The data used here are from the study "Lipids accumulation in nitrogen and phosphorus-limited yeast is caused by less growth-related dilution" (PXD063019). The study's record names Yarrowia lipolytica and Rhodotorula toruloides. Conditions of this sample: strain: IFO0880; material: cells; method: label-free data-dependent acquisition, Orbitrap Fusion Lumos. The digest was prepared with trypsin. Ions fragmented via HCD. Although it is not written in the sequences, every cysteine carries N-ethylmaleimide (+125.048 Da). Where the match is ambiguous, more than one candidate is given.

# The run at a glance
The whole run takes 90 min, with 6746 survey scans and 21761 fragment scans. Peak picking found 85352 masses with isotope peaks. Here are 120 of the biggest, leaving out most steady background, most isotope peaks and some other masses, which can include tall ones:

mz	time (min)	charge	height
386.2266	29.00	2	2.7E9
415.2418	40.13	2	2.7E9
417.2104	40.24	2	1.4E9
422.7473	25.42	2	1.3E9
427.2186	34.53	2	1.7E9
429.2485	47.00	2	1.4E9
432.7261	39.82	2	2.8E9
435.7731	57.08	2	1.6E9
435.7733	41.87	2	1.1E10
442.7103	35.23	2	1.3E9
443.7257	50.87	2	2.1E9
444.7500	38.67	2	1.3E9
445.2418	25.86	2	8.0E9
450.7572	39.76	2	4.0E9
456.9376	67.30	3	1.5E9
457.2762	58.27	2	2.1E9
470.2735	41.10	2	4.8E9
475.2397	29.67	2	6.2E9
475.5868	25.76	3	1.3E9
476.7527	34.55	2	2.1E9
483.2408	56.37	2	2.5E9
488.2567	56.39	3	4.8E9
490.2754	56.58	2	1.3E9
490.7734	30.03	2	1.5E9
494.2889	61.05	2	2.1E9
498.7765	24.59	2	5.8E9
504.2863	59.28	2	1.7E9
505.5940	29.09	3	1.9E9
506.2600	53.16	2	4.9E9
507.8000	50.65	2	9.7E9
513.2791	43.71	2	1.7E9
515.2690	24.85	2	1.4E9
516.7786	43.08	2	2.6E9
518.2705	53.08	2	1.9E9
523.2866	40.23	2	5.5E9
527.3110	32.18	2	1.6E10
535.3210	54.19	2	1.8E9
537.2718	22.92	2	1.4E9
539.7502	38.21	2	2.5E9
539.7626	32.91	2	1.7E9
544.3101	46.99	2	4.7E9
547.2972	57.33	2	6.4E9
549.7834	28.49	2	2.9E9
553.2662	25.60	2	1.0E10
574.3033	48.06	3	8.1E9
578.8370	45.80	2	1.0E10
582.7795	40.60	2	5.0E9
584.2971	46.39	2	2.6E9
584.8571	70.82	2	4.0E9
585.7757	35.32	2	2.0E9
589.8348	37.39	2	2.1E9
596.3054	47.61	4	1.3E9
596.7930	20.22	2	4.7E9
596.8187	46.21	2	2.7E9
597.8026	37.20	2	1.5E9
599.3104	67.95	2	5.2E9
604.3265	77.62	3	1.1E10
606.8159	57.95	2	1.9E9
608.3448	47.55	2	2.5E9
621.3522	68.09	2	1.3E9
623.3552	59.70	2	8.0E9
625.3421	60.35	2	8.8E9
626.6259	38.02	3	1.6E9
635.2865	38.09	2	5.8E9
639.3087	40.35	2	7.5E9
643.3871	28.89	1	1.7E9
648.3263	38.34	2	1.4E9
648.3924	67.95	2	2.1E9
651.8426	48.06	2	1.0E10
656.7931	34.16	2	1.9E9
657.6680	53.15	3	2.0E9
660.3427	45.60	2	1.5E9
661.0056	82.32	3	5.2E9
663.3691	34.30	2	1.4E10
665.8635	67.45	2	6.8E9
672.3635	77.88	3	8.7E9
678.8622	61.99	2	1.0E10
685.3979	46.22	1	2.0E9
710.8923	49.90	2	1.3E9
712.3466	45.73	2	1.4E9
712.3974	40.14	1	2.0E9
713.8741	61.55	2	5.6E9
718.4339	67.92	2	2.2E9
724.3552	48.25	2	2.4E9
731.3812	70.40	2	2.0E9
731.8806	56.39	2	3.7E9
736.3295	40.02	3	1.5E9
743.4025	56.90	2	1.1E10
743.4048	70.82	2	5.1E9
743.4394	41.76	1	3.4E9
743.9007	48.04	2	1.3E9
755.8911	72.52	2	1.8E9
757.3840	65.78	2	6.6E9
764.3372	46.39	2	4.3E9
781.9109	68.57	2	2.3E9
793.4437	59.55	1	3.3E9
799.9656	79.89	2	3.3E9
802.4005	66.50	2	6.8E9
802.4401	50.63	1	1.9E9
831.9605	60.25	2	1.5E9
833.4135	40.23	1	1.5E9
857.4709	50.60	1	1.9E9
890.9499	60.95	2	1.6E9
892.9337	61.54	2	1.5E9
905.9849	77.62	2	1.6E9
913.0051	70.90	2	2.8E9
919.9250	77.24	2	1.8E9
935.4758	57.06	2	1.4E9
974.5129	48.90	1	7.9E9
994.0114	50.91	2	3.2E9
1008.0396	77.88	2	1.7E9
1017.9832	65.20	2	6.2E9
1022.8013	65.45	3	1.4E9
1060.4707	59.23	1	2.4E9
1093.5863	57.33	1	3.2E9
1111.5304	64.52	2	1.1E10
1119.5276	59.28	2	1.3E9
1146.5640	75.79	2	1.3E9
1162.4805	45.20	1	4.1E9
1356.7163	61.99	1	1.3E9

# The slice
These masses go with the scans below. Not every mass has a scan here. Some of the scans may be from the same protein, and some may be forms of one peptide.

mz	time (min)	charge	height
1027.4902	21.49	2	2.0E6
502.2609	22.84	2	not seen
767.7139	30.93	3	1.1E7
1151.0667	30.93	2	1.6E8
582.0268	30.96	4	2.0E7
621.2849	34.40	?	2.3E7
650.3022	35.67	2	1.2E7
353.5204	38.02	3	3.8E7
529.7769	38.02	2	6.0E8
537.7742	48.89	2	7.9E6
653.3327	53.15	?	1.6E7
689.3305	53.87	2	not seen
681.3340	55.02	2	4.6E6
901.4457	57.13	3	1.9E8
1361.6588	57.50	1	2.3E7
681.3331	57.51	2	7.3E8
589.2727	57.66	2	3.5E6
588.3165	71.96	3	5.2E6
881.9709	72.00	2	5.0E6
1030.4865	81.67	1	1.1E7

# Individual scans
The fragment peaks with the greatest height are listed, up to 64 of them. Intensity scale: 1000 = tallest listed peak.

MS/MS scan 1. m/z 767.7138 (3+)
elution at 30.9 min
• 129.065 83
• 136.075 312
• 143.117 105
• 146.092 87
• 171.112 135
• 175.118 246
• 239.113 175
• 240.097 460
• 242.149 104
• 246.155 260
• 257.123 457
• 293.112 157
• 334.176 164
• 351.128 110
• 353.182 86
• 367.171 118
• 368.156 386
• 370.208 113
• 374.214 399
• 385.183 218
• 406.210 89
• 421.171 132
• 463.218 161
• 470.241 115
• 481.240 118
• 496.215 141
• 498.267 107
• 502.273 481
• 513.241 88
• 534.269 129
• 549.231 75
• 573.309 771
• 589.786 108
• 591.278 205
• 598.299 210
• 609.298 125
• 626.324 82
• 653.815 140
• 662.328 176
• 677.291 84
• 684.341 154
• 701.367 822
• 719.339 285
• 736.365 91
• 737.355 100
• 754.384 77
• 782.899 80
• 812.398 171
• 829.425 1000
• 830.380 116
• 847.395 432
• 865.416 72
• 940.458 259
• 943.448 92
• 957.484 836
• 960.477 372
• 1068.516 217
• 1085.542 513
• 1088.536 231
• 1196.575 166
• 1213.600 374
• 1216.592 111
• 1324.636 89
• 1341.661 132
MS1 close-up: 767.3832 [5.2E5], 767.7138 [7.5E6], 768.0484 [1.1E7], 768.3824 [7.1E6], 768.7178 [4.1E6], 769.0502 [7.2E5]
Assignments: 175.118 (y1 +R) | 246.155 (y2 +A) | 374.214 (y3 +Q) | 502.273 (y4 +Q) | 573.309 (y5 +A) | 701.367 (y6 +Q) | 829.425 (y7 +Q) | 957.484 (y8 +Q) | 1085.542 (y9 +Q) | 1213.600 (y10 +Q) | 1341.661 (y11 +Q) | 171.112 (b2 +VA) | 334.176 (b3 +Y) | 463.218 (b4 +E) | 591.278 (b5 +Q) | 719.339 (b6 +Q) | 847.395 (b7 +Q) | 960.477 (b8 +L) | 1088.536 (b9 +Q) | 1216.592 (b10 +Q) | 684.341 (y6-17) | 812.398 (y7-17) | 940.458 (y8-17) | 1068.516 (y9-17) | 1196.575 (y10-17) | 1324.636 (y11-17) | 943.448 (b8-17) | 143.117 (a2) | 242.149 (internal QL) | 257.123 (internal QQ) | 293.112 (internal YE) | 370.208 (internal QQL) | 385.183 (internal QQQ) | 421.171 (internal YEQ) | 498.267 (internal QQQL) | 513.241 (internal QQQQ) | 549.231 (internal YEQQ) | 136.075 (imm(Y))
Sequences that fit:
* VAYEQQQLQQQQQQAQQAR 99%
Protein: Serine/threonine-protein kinase CBK1 (AAT19DRAFT_9701, A0A2T0A0Q5)

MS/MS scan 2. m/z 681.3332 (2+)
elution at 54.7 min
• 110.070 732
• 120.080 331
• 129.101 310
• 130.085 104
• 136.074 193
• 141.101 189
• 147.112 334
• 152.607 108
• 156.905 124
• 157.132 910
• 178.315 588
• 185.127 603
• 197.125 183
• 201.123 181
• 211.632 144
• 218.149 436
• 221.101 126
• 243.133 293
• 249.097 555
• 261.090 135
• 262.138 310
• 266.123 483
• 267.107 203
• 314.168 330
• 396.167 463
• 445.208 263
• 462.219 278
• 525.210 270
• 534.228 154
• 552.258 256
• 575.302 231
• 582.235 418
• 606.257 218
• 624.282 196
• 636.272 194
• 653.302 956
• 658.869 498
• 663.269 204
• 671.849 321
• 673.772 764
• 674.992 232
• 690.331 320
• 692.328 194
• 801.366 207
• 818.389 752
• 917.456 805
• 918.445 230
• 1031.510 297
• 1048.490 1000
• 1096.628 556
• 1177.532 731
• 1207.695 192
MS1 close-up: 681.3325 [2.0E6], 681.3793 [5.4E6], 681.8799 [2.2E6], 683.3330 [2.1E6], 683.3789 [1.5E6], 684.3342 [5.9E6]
Assignments: 147.112 (y1 +K) | 262.138 (y2 +D) | 462.219 (y4 +AE) | 575.302 (y5 +I) | 690.331 (y6 +D) | 818.389 (y7 +Q) | 917.456 (y8 +V) | 1048.490 (y9 +M) | 1177.532 (y10 +E) | 185.127 (b2 +AL) | 314.168 (b3 +E) | 445.208 (b4 +M) | 129.101 (y1-18) | 130.085 (y1-17) | 801.366 (y7-17) | 157.132 (a2)
Sequences that fit:
* ALEMVQDIAEDK 99%
Protein: Hsp90 protein-domain containing protein (AAT19DRAFT_11492, A0A2S9ZWY4)

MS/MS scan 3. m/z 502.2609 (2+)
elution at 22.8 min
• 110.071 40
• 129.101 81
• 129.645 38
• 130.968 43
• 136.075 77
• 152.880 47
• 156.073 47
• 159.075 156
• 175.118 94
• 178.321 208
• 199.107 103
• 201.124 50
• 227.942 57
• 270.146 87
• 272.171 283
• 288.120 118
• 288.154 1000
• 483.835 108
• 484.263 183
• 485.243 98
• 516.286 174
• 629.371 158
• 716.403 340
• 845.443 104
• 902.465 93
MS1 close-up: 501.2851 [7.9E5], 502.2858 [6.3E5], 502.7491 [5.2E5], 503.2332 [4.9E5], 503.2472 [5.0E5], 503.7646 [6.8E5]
Assignments: 175.118 (y1 +R) | 516.286 (y4 +NQV) | 629.371 (y5 +L) | 716.403 (y6 +S) | 845.443 (y7 +E) | 902.465 (y8 +G) | 159.075 (b2 +TG) | 288.120 (b3 +E)
Sequences that fit:
* TGESLNQVR 99%
Protein: Hsp90 protein-domain containing protein (AAT19DRAFT_11492, A0A2S9ZWY4)

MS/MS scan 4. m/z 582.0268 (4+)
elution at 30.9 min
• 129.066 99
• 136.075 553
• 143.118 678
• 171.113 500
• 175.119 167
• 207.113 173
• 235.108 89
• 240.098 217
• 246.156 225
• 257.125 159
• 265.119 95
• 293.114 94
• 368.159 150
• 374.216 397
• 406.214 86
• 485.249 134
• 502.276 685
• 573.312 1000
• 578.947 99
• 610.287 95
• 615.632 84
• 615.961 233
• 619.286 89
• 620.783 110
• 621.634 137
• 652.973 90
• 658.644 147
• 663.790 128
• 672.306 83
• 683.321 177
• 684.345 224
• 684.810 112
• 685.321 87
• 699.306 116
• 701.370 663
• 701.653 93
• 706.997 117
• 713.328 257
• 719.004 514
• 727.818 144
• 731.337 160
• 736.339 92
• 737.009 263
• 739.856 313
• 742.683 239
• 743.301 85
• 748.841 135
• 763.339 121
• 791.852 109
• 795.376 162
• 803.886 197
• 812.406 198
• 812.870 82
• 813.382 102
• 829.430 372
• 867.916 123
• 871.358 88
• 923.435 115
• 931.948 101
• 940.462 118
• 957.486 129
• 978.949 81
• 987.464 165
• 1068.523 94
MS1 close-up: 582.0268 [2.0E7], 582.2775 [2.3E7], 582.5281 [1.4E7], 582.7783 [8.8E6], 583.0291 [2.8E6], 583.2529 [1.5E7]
Assignments: no assignments
Sequences that fit: unassigned

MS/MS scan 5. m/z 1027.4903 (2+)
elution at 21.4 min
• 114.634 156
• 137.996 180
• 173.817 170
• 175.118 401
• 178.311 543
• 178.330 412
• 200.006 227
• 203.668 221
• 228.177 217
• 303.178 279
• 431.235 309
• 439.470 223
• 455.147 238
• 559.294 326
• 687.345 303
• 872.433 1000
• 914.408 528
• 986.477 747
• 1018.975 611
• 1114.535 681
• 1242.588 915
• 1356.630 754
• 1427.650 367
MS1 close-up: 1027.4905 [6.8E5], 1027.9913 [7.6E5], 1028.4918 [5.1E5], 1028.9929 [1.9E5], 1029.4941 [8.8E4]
Assignments: 175.118 (y1 +R) | 303.178 (y3 +GA) | 431.235 (y4 +Q) | 559.294 (y5 +Q) | 687.345 (y6 +Q) | 872.433 (y8 +GQ) | 986.477 (y9 +N) | 1114.535 (y10 +Q) | 1242.588 (y12 +GA) | 1356.630 (y13 +N) | 1427.650 (y14 +A) | 914.408 (y19^2+) | 1018.975 (precursor-17^2+)
Sequences that fit:
* LLDGGGNANGAQNGQQQQGAR 99%
Protein: Serine/threonine-protein kinase CBK1 (AAT19DRAFT_9701, A0A2T0A0Q5)

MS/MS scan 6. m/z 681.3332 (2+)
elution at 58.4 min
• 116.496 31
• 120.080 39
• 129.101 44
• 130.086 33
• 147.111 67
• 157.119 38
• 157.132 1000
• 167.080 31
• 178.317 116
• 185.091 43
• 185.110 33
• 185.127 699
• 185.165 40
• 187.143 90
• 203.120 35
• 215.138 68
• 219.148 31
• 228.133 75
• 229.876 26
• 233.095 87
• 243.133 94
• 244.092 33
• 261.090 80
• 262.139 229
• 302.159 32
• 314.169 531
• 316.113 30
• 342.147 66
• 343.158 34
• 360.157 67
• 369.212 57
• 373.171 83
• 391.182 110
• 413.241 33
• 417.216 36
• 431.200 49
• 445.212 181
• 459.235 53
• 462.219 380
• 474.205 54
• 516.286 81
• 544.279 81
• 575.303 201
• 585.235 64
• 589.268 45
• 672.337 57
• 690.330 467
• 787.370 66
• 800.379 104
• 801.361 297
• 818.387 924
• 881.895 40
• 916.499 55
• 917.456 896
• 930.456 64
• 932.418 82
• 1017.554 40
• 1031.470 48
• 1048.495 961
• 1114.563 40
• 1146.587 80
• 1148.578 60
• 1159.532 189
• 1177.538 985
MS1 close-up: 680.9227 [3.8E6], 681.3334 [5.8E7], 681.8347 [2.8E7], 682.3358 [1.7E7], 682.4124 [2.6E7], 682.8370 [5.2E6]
The same precursor as scan 2, but 4 min later. Recurring here: scan 2's y2, y4, y5, y6, y7, y8, y9 and y10.
Assignments: 147.111 (y1 +K) | 262.139 (y2 +D) | 391.182 (y3 +E) | 462.219 (y4 +A) | 575.303 (y5 +I) | 690.330 (y6 +D) | 818.387 (y7 +Q) | 917.456 (y8 +V) | 459.235 (y8^2+) | 1048.495 (y9 +M) | 1177.538 (y10 +E) | 589.268 (y10^2+) | 185.127 (b2 +AL) | 314.169 (b3 +E) | 445.212 (b4 +M) | 544.279 (b5 +V) | 672.337 (b6 +Q) | 787.370 (b7 +D) | 129.101 (y1-18) | 130.086 (y1-17) | 373.171 (y3-18) | 800.379 (y7-18) | 801.361 (y7-17) | 1031.470 (y9-17) | 1159.532 (y10-18) | 157.132 (a2) | 417.216 (a4) | 516.286 (a5) | 215.138 (internal LE-28) | 228.133 (internal VQ) | 233.095 (internal EM-28) | 243.133 (internal LE) | 244.092 (internal QD) | 261.090 (internal EM) | 316.113 (internal AED) | 342.147 (internal EMV-18) | 343.158 (internal VQD) | 360.157 (internal EMV)
Sequences that fit:
* ALEMVQDIAEDK 99%
Protein: Hsp90 protein-domain containing protein (AAT19DRAFT_11492, A0A2S9ZWY4)

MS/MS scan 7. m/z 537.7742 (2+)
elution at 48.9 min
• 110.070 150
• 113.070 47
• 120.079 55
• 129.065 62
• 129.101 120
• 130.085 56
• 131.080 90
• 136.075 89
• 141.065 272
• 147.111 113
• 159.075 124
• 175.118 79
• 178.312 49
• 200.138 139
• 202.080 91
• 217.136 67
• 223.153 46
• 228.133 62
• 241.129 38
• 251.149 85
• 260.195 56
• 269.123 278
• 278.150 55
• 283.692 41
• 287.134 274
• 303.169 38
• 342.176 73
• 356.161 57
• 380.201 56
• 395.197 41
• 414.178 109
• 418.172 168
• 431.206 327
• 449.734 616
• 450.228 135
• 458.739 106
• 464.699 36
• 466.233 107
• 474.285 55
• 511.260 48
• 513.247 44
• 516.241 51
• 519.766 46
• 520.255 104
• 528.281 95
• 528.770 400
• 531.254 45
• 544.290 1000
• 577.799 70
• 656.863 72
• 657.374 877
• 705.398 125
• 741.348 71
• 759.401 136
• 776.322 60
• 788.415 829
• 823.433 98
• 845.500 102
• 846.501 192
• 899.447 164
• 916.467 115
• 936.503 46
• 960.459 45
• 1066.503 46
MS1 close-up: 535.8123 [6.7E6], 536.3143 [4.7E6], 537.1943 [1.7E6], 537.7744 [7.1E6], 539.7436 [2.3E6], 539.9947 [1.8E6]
Assignments: 147.111 (y1 +K) | 431.206 (y3 +HM(+15.99)) | 544.290 (y4 +L) | 657.374 (y5 +I) | 788.415 (y6 +M) | 916.467 (y7 +Q) | 458.739 (y7^2+) | 159.075 (b2 +GT) | 287.134 (b3 +Q) | 418.172 (b4 +M) | 531.254 (b5 +I) | 129.101 (y1-18) | 130.085 (y1-17) | 414.178 (y3-17) | 899.447 (y7-17) | 450.228 (y7-17^2+) | 141.065 (b2-18) | 269.123 (b3-18) | 513.247 (b5-18) | 131.080 (a2) | 528.770 (precursor-18^2+) | 223.153 (internal LH-28) | 251.149 (internal LH) | 110.070 (imm(H))
Sequences that fit:
* GTQMILHM(+15.99)K 98%
Protein: Hsp90 protein-domain containing protein (AAT19DRAFT_11492, A0A2S9ZWY4)

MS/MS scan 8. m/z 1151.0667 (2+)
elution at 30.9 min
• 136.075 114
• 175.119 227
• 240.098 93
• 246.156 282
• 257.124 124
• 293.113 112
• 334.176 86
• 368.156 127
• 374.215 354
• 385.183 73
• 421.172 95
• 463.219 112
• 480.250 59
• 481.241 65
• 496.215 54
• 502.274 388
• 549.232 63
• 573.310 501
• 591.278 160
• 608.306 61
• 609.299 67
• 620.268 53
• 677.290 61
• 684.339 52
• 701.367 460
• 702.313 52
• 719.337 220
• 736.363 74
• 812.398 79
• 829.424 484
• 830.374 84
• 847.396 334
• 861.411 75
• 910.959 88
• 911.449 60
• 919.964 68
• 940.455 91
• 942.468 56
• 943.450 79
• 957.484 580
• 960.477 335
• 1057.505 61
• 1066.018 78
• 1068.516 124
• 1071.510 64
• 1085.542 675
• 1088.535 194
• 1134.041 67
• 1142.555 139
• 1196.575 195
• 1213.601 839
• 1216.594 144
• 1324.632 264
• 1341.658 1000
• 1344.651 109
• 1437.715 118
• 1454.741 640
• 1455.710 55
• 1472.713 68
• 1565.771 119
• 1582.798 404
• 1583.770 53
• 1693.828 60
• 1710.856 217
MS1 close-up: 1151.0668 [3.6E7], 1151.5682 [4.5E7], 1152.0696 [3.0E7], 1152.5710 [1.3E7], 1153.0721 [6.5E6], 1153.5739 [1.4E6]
The same neutral mass as scan 1, in a different charge state and at about the same time. Shared peaks include that scan's y4, y5, y6, y7, y8, y9, y10 and y11.
Assignments: 175.119 (y1 +R) | 246.156 (y2 +A) | 374.215 (y3 +Q) | 502.274 (y4 +Q) | 573.310 (y5 +A) | 701.367 (y6 +Q) | 829.424 (y7 +Q) | 957.484 (y8 +Q) | 1085.542 (y9 +Q) | 1213.601 (y10 +Q) | 1341.658 (y11 +Q) | 1454.741 (y12 +L) | 1582.798 (y13 +Q) | 1710.856 (y14 +Q) | 919.964 (y15^2+ +Q) | 1066.018 (y17^2+ +YE) | 334.176 (b3 +VAY) | 463.219 (b4 +E) | 591.278 (b5 +Q) | 719.337 (b6 +Q) | 847.396 (b7 +Q) | 960.477 (b8 +L) | 1088.535 (b9 +Q) | 1216.594 (b10 +Q) | 1344.651 (b11 +Q) | 1472.713 (b12 +Q) | 684.339 (y6-17) | 812.398 (y7-17) | 940.455 (y8-17) | 1068.516 (y9-17) | 1196.575 (y10-17) | 1324.632 (y11-17) | 1437.715 (y12-17) | 1565.771 (y13-17) | 1693.828 (y14-17) | 911.449 (y15-17^2+) | 1057.505 (y17-17^2+) | 702.313 (b6-17) | 830.374 (b7-17) | 942.468 (b8-18) | 943.450 (b8-17) | 1071.510 (b9-17) | 1142.555 (precursor-17^2+) | 257.124 (internal QQ) | 293.113 (internal YE) | 385.183 (internal QQQ) | 421.172 (internal YEQ) | 549.232 (internal YEQQ) | 136.075 (imm(Y))
Sequences that fit:
* VAYEQQQLQQQQQQAQQAR 99%
Protein: Serine/threonine-protein kinase CBK1 (AAT19DRAFT_9701, A0A2T0A0Q5)

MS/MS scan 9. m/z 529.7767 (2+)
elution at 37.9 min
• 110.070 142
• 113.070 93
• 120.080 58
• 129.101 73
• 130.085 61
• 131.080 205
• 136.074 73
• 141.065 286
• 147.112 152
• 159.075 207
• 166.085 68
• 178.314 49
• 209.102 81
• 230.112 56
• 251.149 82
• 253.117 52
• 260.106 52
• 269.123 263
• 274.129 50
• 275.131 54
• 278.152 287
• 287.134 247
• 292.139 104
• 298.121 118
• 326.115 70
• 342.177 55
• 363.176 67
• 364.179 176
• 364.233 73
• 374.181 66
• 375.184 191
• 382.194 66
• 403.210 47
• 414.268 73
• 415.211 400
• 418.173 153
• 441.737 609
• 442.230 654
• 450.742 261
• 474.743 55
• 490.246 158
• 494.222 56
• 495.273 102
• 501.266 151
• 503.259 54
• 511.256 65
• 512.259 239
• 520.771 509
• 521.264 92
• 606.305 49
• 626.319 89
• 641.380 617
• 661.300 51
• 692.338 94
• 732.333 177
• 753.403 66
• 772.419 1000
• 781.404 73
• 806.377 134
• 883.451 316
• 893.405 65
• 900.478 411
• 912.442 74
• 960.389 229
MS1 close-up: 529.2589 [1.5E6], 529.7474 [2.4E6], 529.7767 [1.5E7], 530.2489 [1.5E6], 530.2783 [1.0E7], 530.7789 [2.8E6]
Against scan 7, this peptide measures about 15.99 Da lighter. Shared peaks include that scan's b2, b3, b4 and y1. Shifted by that mass, divided by the ion's charge: that scan's y3 to 415.211, y5 to 641.380, y6 to 772.419, y7 to 900.478, y7^2+ to 450.742.
Assignments: 147.112 (y1 +K) | 278.152 (y2 +M) | 415.211 (y3 +H) | 641.380 (y5 +IL) | 772.419 (y6 +M) | 900.478 (y7 +Q) | 450.742 (y7^2+) | 501.266 (y8^2+ +T) | 159.075 (b2 +GT) | 287.134 (b3 +Q) | 418.173 (b4 +M) | 781.404 (b7 +ILH) | 912.442 (b8 +M) | 129.101 (y1-18) | 130.085 (y1-17) | 883.451 (y7-17) | 442.230 (y7-17^2+) | 141.065 (b2-18) | 269.123 (b3-18) | 131.080 (a2) | 753.403 (a7) | 520.771 (precursor-18^2+) | 521.264 (precursor-17^2+) | 230.112 (internal TQ) | 251.149 (internal LH) | 260.106 (internal QM) | 364.233 (internal ILH) | 495.273 (internal MILH) | 110.070 (imm(H))
Sequences that fit:
* GTQMILHMK 99%
Protein: Hsp90 protein-domain containing protein (AAT19DRAFT_11492, A0A2S9ZWY4)

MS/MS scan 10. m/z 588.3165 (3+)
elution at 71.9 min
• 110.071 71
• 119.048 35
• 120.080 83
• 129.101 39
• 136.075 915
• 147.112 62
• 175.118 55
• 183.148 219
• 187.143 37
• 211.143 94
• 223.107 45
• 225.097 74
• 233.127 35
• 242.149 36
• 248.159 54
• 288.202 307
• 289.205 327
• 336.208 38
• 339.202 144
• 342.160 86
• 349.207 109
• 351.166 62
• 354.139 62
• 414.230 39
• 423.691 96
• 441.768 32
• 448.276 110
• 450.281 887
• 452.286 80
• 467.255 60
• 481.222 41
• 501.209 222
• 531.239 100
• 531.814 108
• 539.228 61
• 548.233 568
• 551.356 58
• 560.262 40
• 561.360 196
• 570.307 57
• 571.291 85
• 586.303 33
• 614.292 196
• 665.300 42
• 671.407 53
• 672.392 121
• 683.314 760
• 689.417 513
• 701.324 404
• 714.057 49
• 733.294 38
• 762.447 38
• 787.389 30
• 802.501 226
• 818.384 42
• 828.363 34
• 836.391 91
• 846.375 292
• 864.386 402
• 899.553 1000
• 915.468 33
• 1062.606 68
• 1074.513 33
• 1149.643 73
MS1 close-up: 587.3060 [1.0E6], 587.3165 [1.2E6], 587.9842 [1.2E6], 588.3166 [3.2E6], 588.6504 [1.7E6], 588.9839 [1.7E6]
Assignments: 147.112 (y1 +K) | 248.159 (y2 +T) | 349.207 (y3 +T) | 448.276 (y4 +V) | 561.360 (y5 +L) | 689.417 (y6 +Q) | 802.501 (y7 +I) | 899.553 (y8 +P) | 450.281 (y8^2+) | 1062.606 (y9 +Y) | 531.814 (y9^2+) | 1149.643 (y10 +S) | 225.097 (b2 +HS) | 354.139 (b3 +E) | 501.209 (b4 +F) | 614.292 (b5 +I) | 701.324 (b6 +S) | 351.166 (b6^2+) | 864.386 (b7 +Y) | 481.222 (b8^2+ +P) | 1074.513 (b9 +I) | 129.101 (y1-18) | 671.407 (y6-18) | 672.392 (y6-17) | 336.208 (y6-18^2+) | 441.768 (y8-17^2+) | 683.314 (b6-18) | 342.160 (b6-18^2+) | 846.375 (b7-18) | 423.691 (b7-18^2+) | 836.391 (a7) | 183.148 (internal PI-28) | 211.143 (internal PI) | 242.149 (internal IQ) | 339.202 (internal PIQ) | 452.286 (internal PIQL) | 551.356 (internal PIQLV) | 110.071 (imm(H)) | 120.080 (imm(F)) | 136.075 (imm(Y))
Sequences that fit:
* HSEFISYPIQLVTTK 99%
Protein: Hsp90 protein-domain containing protein (AAT19DRAFT_11492, A0A2S9ZWY4)

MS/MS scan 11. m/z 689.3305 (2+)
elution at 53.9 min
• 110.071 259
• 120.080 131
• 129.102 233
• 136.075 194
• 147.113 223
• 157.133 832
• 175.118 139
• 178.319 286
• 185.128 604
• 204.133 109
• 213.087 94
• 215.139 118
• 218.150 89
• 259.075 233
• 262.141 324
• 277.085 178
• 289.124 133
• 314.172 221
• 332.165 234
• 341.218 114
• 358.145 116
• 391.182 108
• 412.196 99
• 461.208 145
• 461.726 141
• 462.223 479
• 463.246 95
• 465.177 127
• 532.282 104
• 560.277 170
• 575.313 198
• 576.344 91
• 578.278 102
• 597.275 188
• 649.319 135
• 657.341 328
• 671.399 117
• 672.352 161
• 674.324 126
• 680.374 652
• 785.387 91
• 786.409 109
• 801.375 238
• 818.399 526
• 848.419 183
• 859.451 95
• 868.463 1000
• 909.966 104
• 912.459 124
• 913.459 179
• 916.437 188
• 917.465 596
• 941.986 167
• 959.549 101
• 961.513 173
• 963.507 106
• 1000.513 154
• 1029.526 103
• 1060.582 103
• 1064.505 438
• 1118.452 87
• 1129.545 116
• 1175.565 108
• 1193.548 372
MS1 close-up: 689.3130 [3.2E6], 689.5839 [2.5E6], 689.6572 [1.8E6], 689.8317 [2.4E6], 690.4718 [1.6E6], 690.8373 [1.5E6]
Against scan 2, this peptide measures about 15.99 Da heavier. The peaks in common include that scan's b2, b3, y1, y2, y4, y5, y7 and y8. Shifted by that mass: that scan's b4 to 461.208, y9 to 1064.505, y10 to 1193.548.
Assignments: 147.113 (y1 +K) | 262.141 (y2 +D) | 391.182 (y3 +E) | 462.223 (y4 +A) | 575.313 (y5 +I) | 818.399 (y7 +QD) | 917.465 (y8 +V) | 1064.505 (y9 +M(+15.99)) | 1193.548 (y10 +E) | 597.275 (y10^2+) | 185.128 (b2 +AL) | 314.172 (b3 +E) | 461.208 (b4 +M(+15.99)) | 560.277 (b5 +V) | 916.437 (b8 +QDI) | 129.102 (y1-18) | 801.375 (y7-17) | 1129.545 (y10-64) | 157.133 (a2) | 532.282 (a5) | 259.075 (internal EM(+15.99)-18) | 277.085 (internal EM(+15.99))
Sequences that fit:
* ALEM(+15.99)VQDIAEDK 99%
Protein: Hsp90 protein-domain containing protein (AAT19DRAFT_11492, A0A2S9ZWY4)

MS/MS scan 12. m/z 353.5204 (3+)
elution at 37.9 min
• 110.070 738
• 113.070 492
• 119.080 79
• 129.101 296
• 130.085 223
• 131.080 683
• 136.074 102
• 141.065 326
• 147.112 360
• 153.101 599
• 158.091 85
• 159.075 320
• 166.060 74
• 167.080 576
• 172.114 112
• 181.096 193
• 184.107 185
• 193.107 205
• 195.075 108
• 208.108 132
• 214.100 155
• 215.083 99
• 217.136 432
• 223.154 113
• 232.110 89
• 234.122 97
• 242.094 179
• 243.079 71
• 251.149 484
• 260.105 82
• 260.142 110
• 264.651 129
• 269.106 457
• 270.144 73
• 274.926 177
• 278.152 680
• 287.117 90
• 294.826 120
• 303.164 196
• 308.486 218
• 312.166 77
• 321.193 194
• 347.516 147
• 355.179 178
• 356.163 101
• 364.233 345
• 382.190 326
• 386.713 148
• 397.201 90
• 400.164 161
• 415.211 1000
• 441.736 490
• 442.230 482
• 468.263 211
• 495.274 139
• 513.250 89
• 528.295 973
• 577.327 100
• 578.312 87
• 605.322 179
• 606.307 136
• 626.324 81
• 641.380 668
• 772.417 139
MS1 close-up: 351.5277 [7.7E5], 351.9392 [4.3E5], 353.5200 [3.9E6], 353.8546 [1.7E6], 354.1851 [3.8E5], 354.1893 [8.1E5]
The same neutral mass as scan 9, in a different charge state and at about the same time. Shared peaks include that scan's b2, y1, y2, y3, y5 and y6.
Assignments: 147.112 (y1 +K) | 278.152 (y2 +M) | 415.211 (y3 +H) | 208.108 (y3^2+) | 528.295 (y4 +L) | 264.651 (y4^2+) | 641.380 (y5 +I) | 321.193 (y5^2+) | 772.417 (y6 +M) | 386.713 (y6^2+) | 159.075 (b2 +GT) | 129.101 (y1-18) | 130.085 (y1-17) | 260.142 (y2-18) | 397.201 (y3-18) | 442.230 (y7-17^2+) | 141.065 (b2-18) | 400.164 (b4-18) | 513.250 (b5-18) | 626.324 (b6-18) | 131.080 (a2) | 347.516 (precursor-18^3+) | 223.154 (internal LH-28) | 232.110 (internal QM-28) | 251.149 (internal LH) | 260.105 (internal QM) | 269.106 (internal HM) | 364.233 (internal ILH) | 382.190 (internal LHM) | 495.274 (internal MILH) | 110.070 (imm(H))
Sequences that fit:
* GTQMILHMK 99%
Protein: Hsp90 protein-domain containing protein (AAT19DRAFT_11492, A0A2S9ZWY4)

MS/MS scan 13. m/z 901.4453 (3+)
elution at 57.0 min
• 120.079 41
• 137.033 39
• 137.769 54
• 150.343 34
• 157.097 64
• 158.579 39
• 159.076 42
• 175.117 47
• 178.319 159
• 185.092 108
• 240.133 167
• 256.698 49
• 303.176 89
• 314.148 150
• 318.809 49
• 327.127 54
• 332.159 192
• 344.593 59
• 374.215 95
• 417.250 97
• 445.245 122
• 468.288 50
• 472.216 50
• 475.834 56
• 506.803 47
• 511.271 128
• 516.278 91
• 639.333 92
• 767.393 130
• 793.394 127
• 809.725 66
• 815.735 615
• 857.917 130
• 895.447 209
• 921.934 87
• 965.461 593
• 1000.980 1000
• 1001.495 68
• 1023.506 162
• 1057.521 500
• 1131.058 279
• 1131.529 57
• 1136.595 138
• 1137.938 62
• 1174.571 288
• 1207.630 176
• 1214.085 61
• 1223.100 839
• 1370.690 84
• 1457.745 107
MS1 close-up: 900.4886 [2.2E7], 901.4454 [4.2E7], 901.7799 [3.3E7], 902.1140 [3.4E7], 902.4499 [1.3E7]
Assignments: 175.117 (y1 +R) | 303.176 (y2 +Q) | 374.215 (y3 +A) | 511.271 (y4 +H) | 639.333 (y5 +Q) | 767.393 (y6 +Q) | 895.447 (y7 +Q) | 1023.506 (y8 +Q) | 1136.595 (y9 +L) | 1207.630 (y10 +A) | 1370.690 (y11 +Y) | 793.394 (y13^2+ +QS) | 857.917 (y14^2+ +E) | 921.934 (y15^2+ +Q) | 965.461 (y16^2+ +S) | 1000.980 (y17^2+ +A) | 1057.521 (y18^2+ +I) | 1131.058 (y19^2+ +F) | 1174.571 (y20^2+ +S) | 1223.100 (y21^2+ +P) | 815.735 (y21^3+) | 159.076 (b2 +GT) | 1214.085 (y21-18^2+) | 240.133 (b3-18) | 157.097 (internal PS-28) | 185.092 (internal PS) | 314.148 (internal PSF-18) | 332.159 (internal PSF) | 445.245 (internal PSFI) | 516.278 (internal PSFIA) | 120.079 (imm(F))
Sequences that fit:
* GTVPSFIASQEQSYALQQQQHAQR 99%
Protein: Serine/threonine-protein kinase CBK1 (AAT19DRAFT_9701, A0A2T0A0Q5)

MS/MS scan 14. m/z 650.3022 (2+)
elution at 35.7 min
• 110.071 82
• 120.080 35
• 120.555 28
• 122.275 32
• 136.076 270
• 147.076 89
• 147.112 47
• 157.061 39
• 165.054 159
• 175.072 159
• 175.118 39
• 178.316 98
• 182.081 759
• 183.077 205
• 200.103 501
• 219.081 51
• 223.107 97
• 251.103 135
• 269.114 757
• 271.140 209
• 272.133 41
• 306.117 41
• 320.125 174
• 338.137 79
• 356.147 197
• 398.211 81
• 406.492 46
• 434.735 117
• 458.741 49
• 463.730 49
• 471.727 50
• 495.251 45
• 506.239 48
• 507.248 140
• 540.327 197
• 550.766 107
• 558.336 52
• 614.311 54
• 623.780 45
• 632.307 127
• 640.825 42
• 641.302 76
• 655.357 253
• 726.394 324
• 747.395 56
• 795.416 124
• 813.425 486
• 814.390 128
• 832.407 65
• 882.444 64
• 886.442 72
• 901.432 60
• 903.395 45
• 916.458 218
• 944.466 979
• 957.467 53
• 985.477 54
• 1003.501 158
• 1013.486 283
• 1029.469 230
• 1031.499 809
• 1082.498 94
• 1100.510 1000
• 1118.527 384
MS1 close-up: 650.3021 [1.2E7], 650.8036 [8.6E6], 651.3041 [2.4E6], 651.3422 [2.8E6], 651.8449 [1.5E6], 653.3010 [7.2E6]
Assignments: 182.081 (y1 +Y) | 269.114 (y2 +S) | 356.147 (y3 +S) | 1029.469 (y9) | 1100.510 (y10 +A) | 200.103 (b2 +AQ) | 271.140 (b3 +A) | 540.327 (b5 +LR) | 655.357 (b6 +D) | 726.394 (b7 +A) | 813.425 (b8 +S) | 944.466 (b9 +M) | 1031.499 (b10 +S) | 1118.527 (b11 +S) | 251.103 (y2-18) | 338.137 (y3-18) | 506.239 (y9-18^2+) | 1082.498 (y10-18) | 183.077 (b2-17) | 795.416 (b8-18) | 398.211 (b8-18^2+) | 463.730 (b9-18^2+) | 1013.486 (b10-18) | 507.248 (b10-18^2+) | 1003.501 (a10) | 641.302 (precursor-18^2+) | 147.076 (internal SS-28) | 157.061 (internal SS-18) | 175.072 (internal SS) | 219.081 (internal SM) | 136.076 (imm(Y))
Sequences that fit:
* AQALRDASMSSY 99%
Protein: Hsp90 protein-domain containing protein (AAT19DRAFT_11492, A0A2S9ZWY4)

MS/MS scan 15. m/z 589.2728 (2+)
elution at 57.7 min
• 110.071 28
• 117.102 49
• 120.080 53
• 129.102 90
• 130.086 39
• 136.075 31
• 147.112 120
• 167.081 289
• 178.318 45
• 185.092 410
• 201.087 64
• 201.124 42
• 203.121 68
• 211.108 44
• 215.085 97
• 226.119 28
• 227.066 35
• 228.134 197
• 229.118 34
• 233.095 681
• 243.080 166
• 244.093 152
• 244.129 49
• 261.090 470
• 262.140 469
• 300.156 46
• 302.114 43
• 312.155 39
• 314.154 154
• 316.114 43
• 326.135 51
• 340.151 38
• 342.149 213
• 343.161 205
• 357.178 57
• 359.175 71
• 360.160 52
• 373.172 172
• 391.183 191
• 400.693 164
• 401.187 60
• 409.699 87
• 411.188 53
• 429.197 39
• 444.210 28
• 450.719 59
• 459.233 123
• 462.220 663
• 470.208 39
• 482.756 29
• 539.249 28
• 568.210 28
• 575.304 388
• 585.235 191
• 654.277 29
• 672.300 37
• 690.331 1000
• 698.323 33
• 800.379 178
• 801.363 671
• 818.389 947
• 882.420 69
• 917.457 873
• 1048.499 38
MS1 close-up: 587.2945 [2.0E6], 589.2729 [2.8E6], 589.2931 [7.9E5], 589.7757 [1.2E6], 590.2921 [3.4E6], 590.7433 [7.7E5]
Compared with scan 2, this peptide measures about 184.12 Da lighter. Recurring here: scan 2's y1, y2, y4, y5, y6, y7, y8 and y9. Moved by the same mass: scan 2's b4 to 261.090 (b2 here).
Assignments: 147.112 (y1 +K) | 262.140 (y2 +D) | 391.183 (y3 +E) | 462.220 (y4 +A) | 575.304 (y5 +I) | 690.331 (y6 +D) | 818.389 (y7 +Q) | 409.699 (y7^2+) | 917.457 (y8 +V) | 459.233 (y8^2+) | 1048.499 (y9 +M) | 261.090 (b2 +EM) | 360.160 (b3 +V) | 129.102 (y1-18) | 130.086 (y1-17) | 244.129 (y2-18) | 373.172 (y3-18) | 444.210 (y4-18) | 800.379 (y7-18) | 801.363 (y7-17) | 400.693 (y7-18^2+) | 401.187 (y7-17^2+) | 450.719 (y8-17^2+) | 243.080 (b2-18) | 342.149 (b3-18) | 470.208 (b4-18) | 585.235 (b5-18) | 698.323 (b6-18) | 233.095 (a2) | 201.087 (internal AE) | 201.124 (internal DI-28) | 228.134 (internal VQ) | 229.118 (internal DI) | 244.093 (internal QD) | 300.156 (internal DIA) | 316.114 (internal AED) | 343.161 (internal VQD) | 357.178 (internal QDI) | 359.175 (internal MVQ) | 429.197 (internal DIAE)
Sequences that fit:
* EMVQDIAEDK 99%
Protein: Hsp90 protein-domain containing protein (AAT19DRAFT_11492, A0A2S9ZWY4)

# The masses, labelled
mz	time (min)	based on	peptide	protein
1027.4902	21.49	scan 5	LLDGGGNANGAQNGQQQQGAR	Serine/threonine-protein kinase CBK1 (A0A2T0A0Q5)
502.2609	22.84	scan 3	TGESLNQVR	Hsp90 protein-domain containing protein (A0A2S9ZWY4)
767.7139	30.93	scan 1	VAYEQQQLQQQQQQAQQAR	Serine/threonine-protein kinase CBK1 (A0A2T0A0Q5)
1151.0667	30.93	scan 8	VAYEQQQLQQQQQQAQQAR	Serine/threonine-protein kinase CBK1 (A0A2T0A0Q5)
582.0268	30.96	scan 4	unknown	-
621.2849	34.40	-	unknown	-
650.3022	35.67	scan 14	AQALRDASMSSY	Hsp90 protein-domain containing protein (A0A2S9ZWY4)
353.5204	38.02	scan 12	GTQMILHMK	Hsp90 protein-domain containing protein (A0A2S9ZWY4)
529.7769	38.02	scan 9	GTQMILHMK	Hsp90 protein-domain containing protein (A0A2S9ZWY4)
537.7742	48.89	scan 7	GTQMILHM(+15.99)K	Hsp90 protein-domain containing protein (A0A2S9ZWY4)
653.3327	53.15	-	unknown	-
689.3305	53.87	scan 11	ALEM(+15.99)VQDIAEDK	Hsp90 protein-domain containing protein (A0A2S9ZWY4)
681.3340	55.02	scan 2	ALEMVQDIAEDK	Hsp90 protein-domain containing protein (A0A2S9ZWY4)
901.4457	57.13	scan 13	GTVPSFIASQEQSYALQQQQHAQR	Serine/threonine-protein kinase CBK1 (A0A2T0A0Q5)
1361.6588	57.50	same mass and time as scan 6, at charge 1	ALEMVQDIAEDK	Hsp90 protein-domain containing protein (A0A2S9ZWY4)
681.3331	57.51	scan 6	ALEMVQDIAEDK	Hsp90 protein-domain containing protein (A0A2S9ZWY4)
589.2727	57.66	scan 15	EMVQDIAEDK	Hsp90 protein-domain containing protein (A0A2S9ZWY4)
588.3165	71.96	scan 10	HSEFISYPIQLVTTK	Hsp90 protein-domain containing protein (A0A2S9ZWY4)
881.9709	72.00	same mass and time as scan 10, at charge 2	HSEFISYPIQLVTTK	Hsp90 protein-domain containing protein (A0A2S9ZWY4)
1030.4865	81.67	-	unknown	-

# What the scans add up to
- Scans 1, 5, 8 and 13: 3 peptides of Serine/threonine-protein kinase CBK1 (AAT19DRAFT_9701, A0A2T0A0Q5). These scans cover residues 30-72 and 335-355 of its 559 residues.
- Scans 2, 3, 6, 7, 9, 10, 11, 12, 14 and 15: 6 peptides of Hsp90 protein-domain containing protein (AAT19DRAFT_11492, A0A2S9ZWY4). These scans cover residues 269-277, 296-310, 487-498, 562-570 and 683-694 of its 797 residues.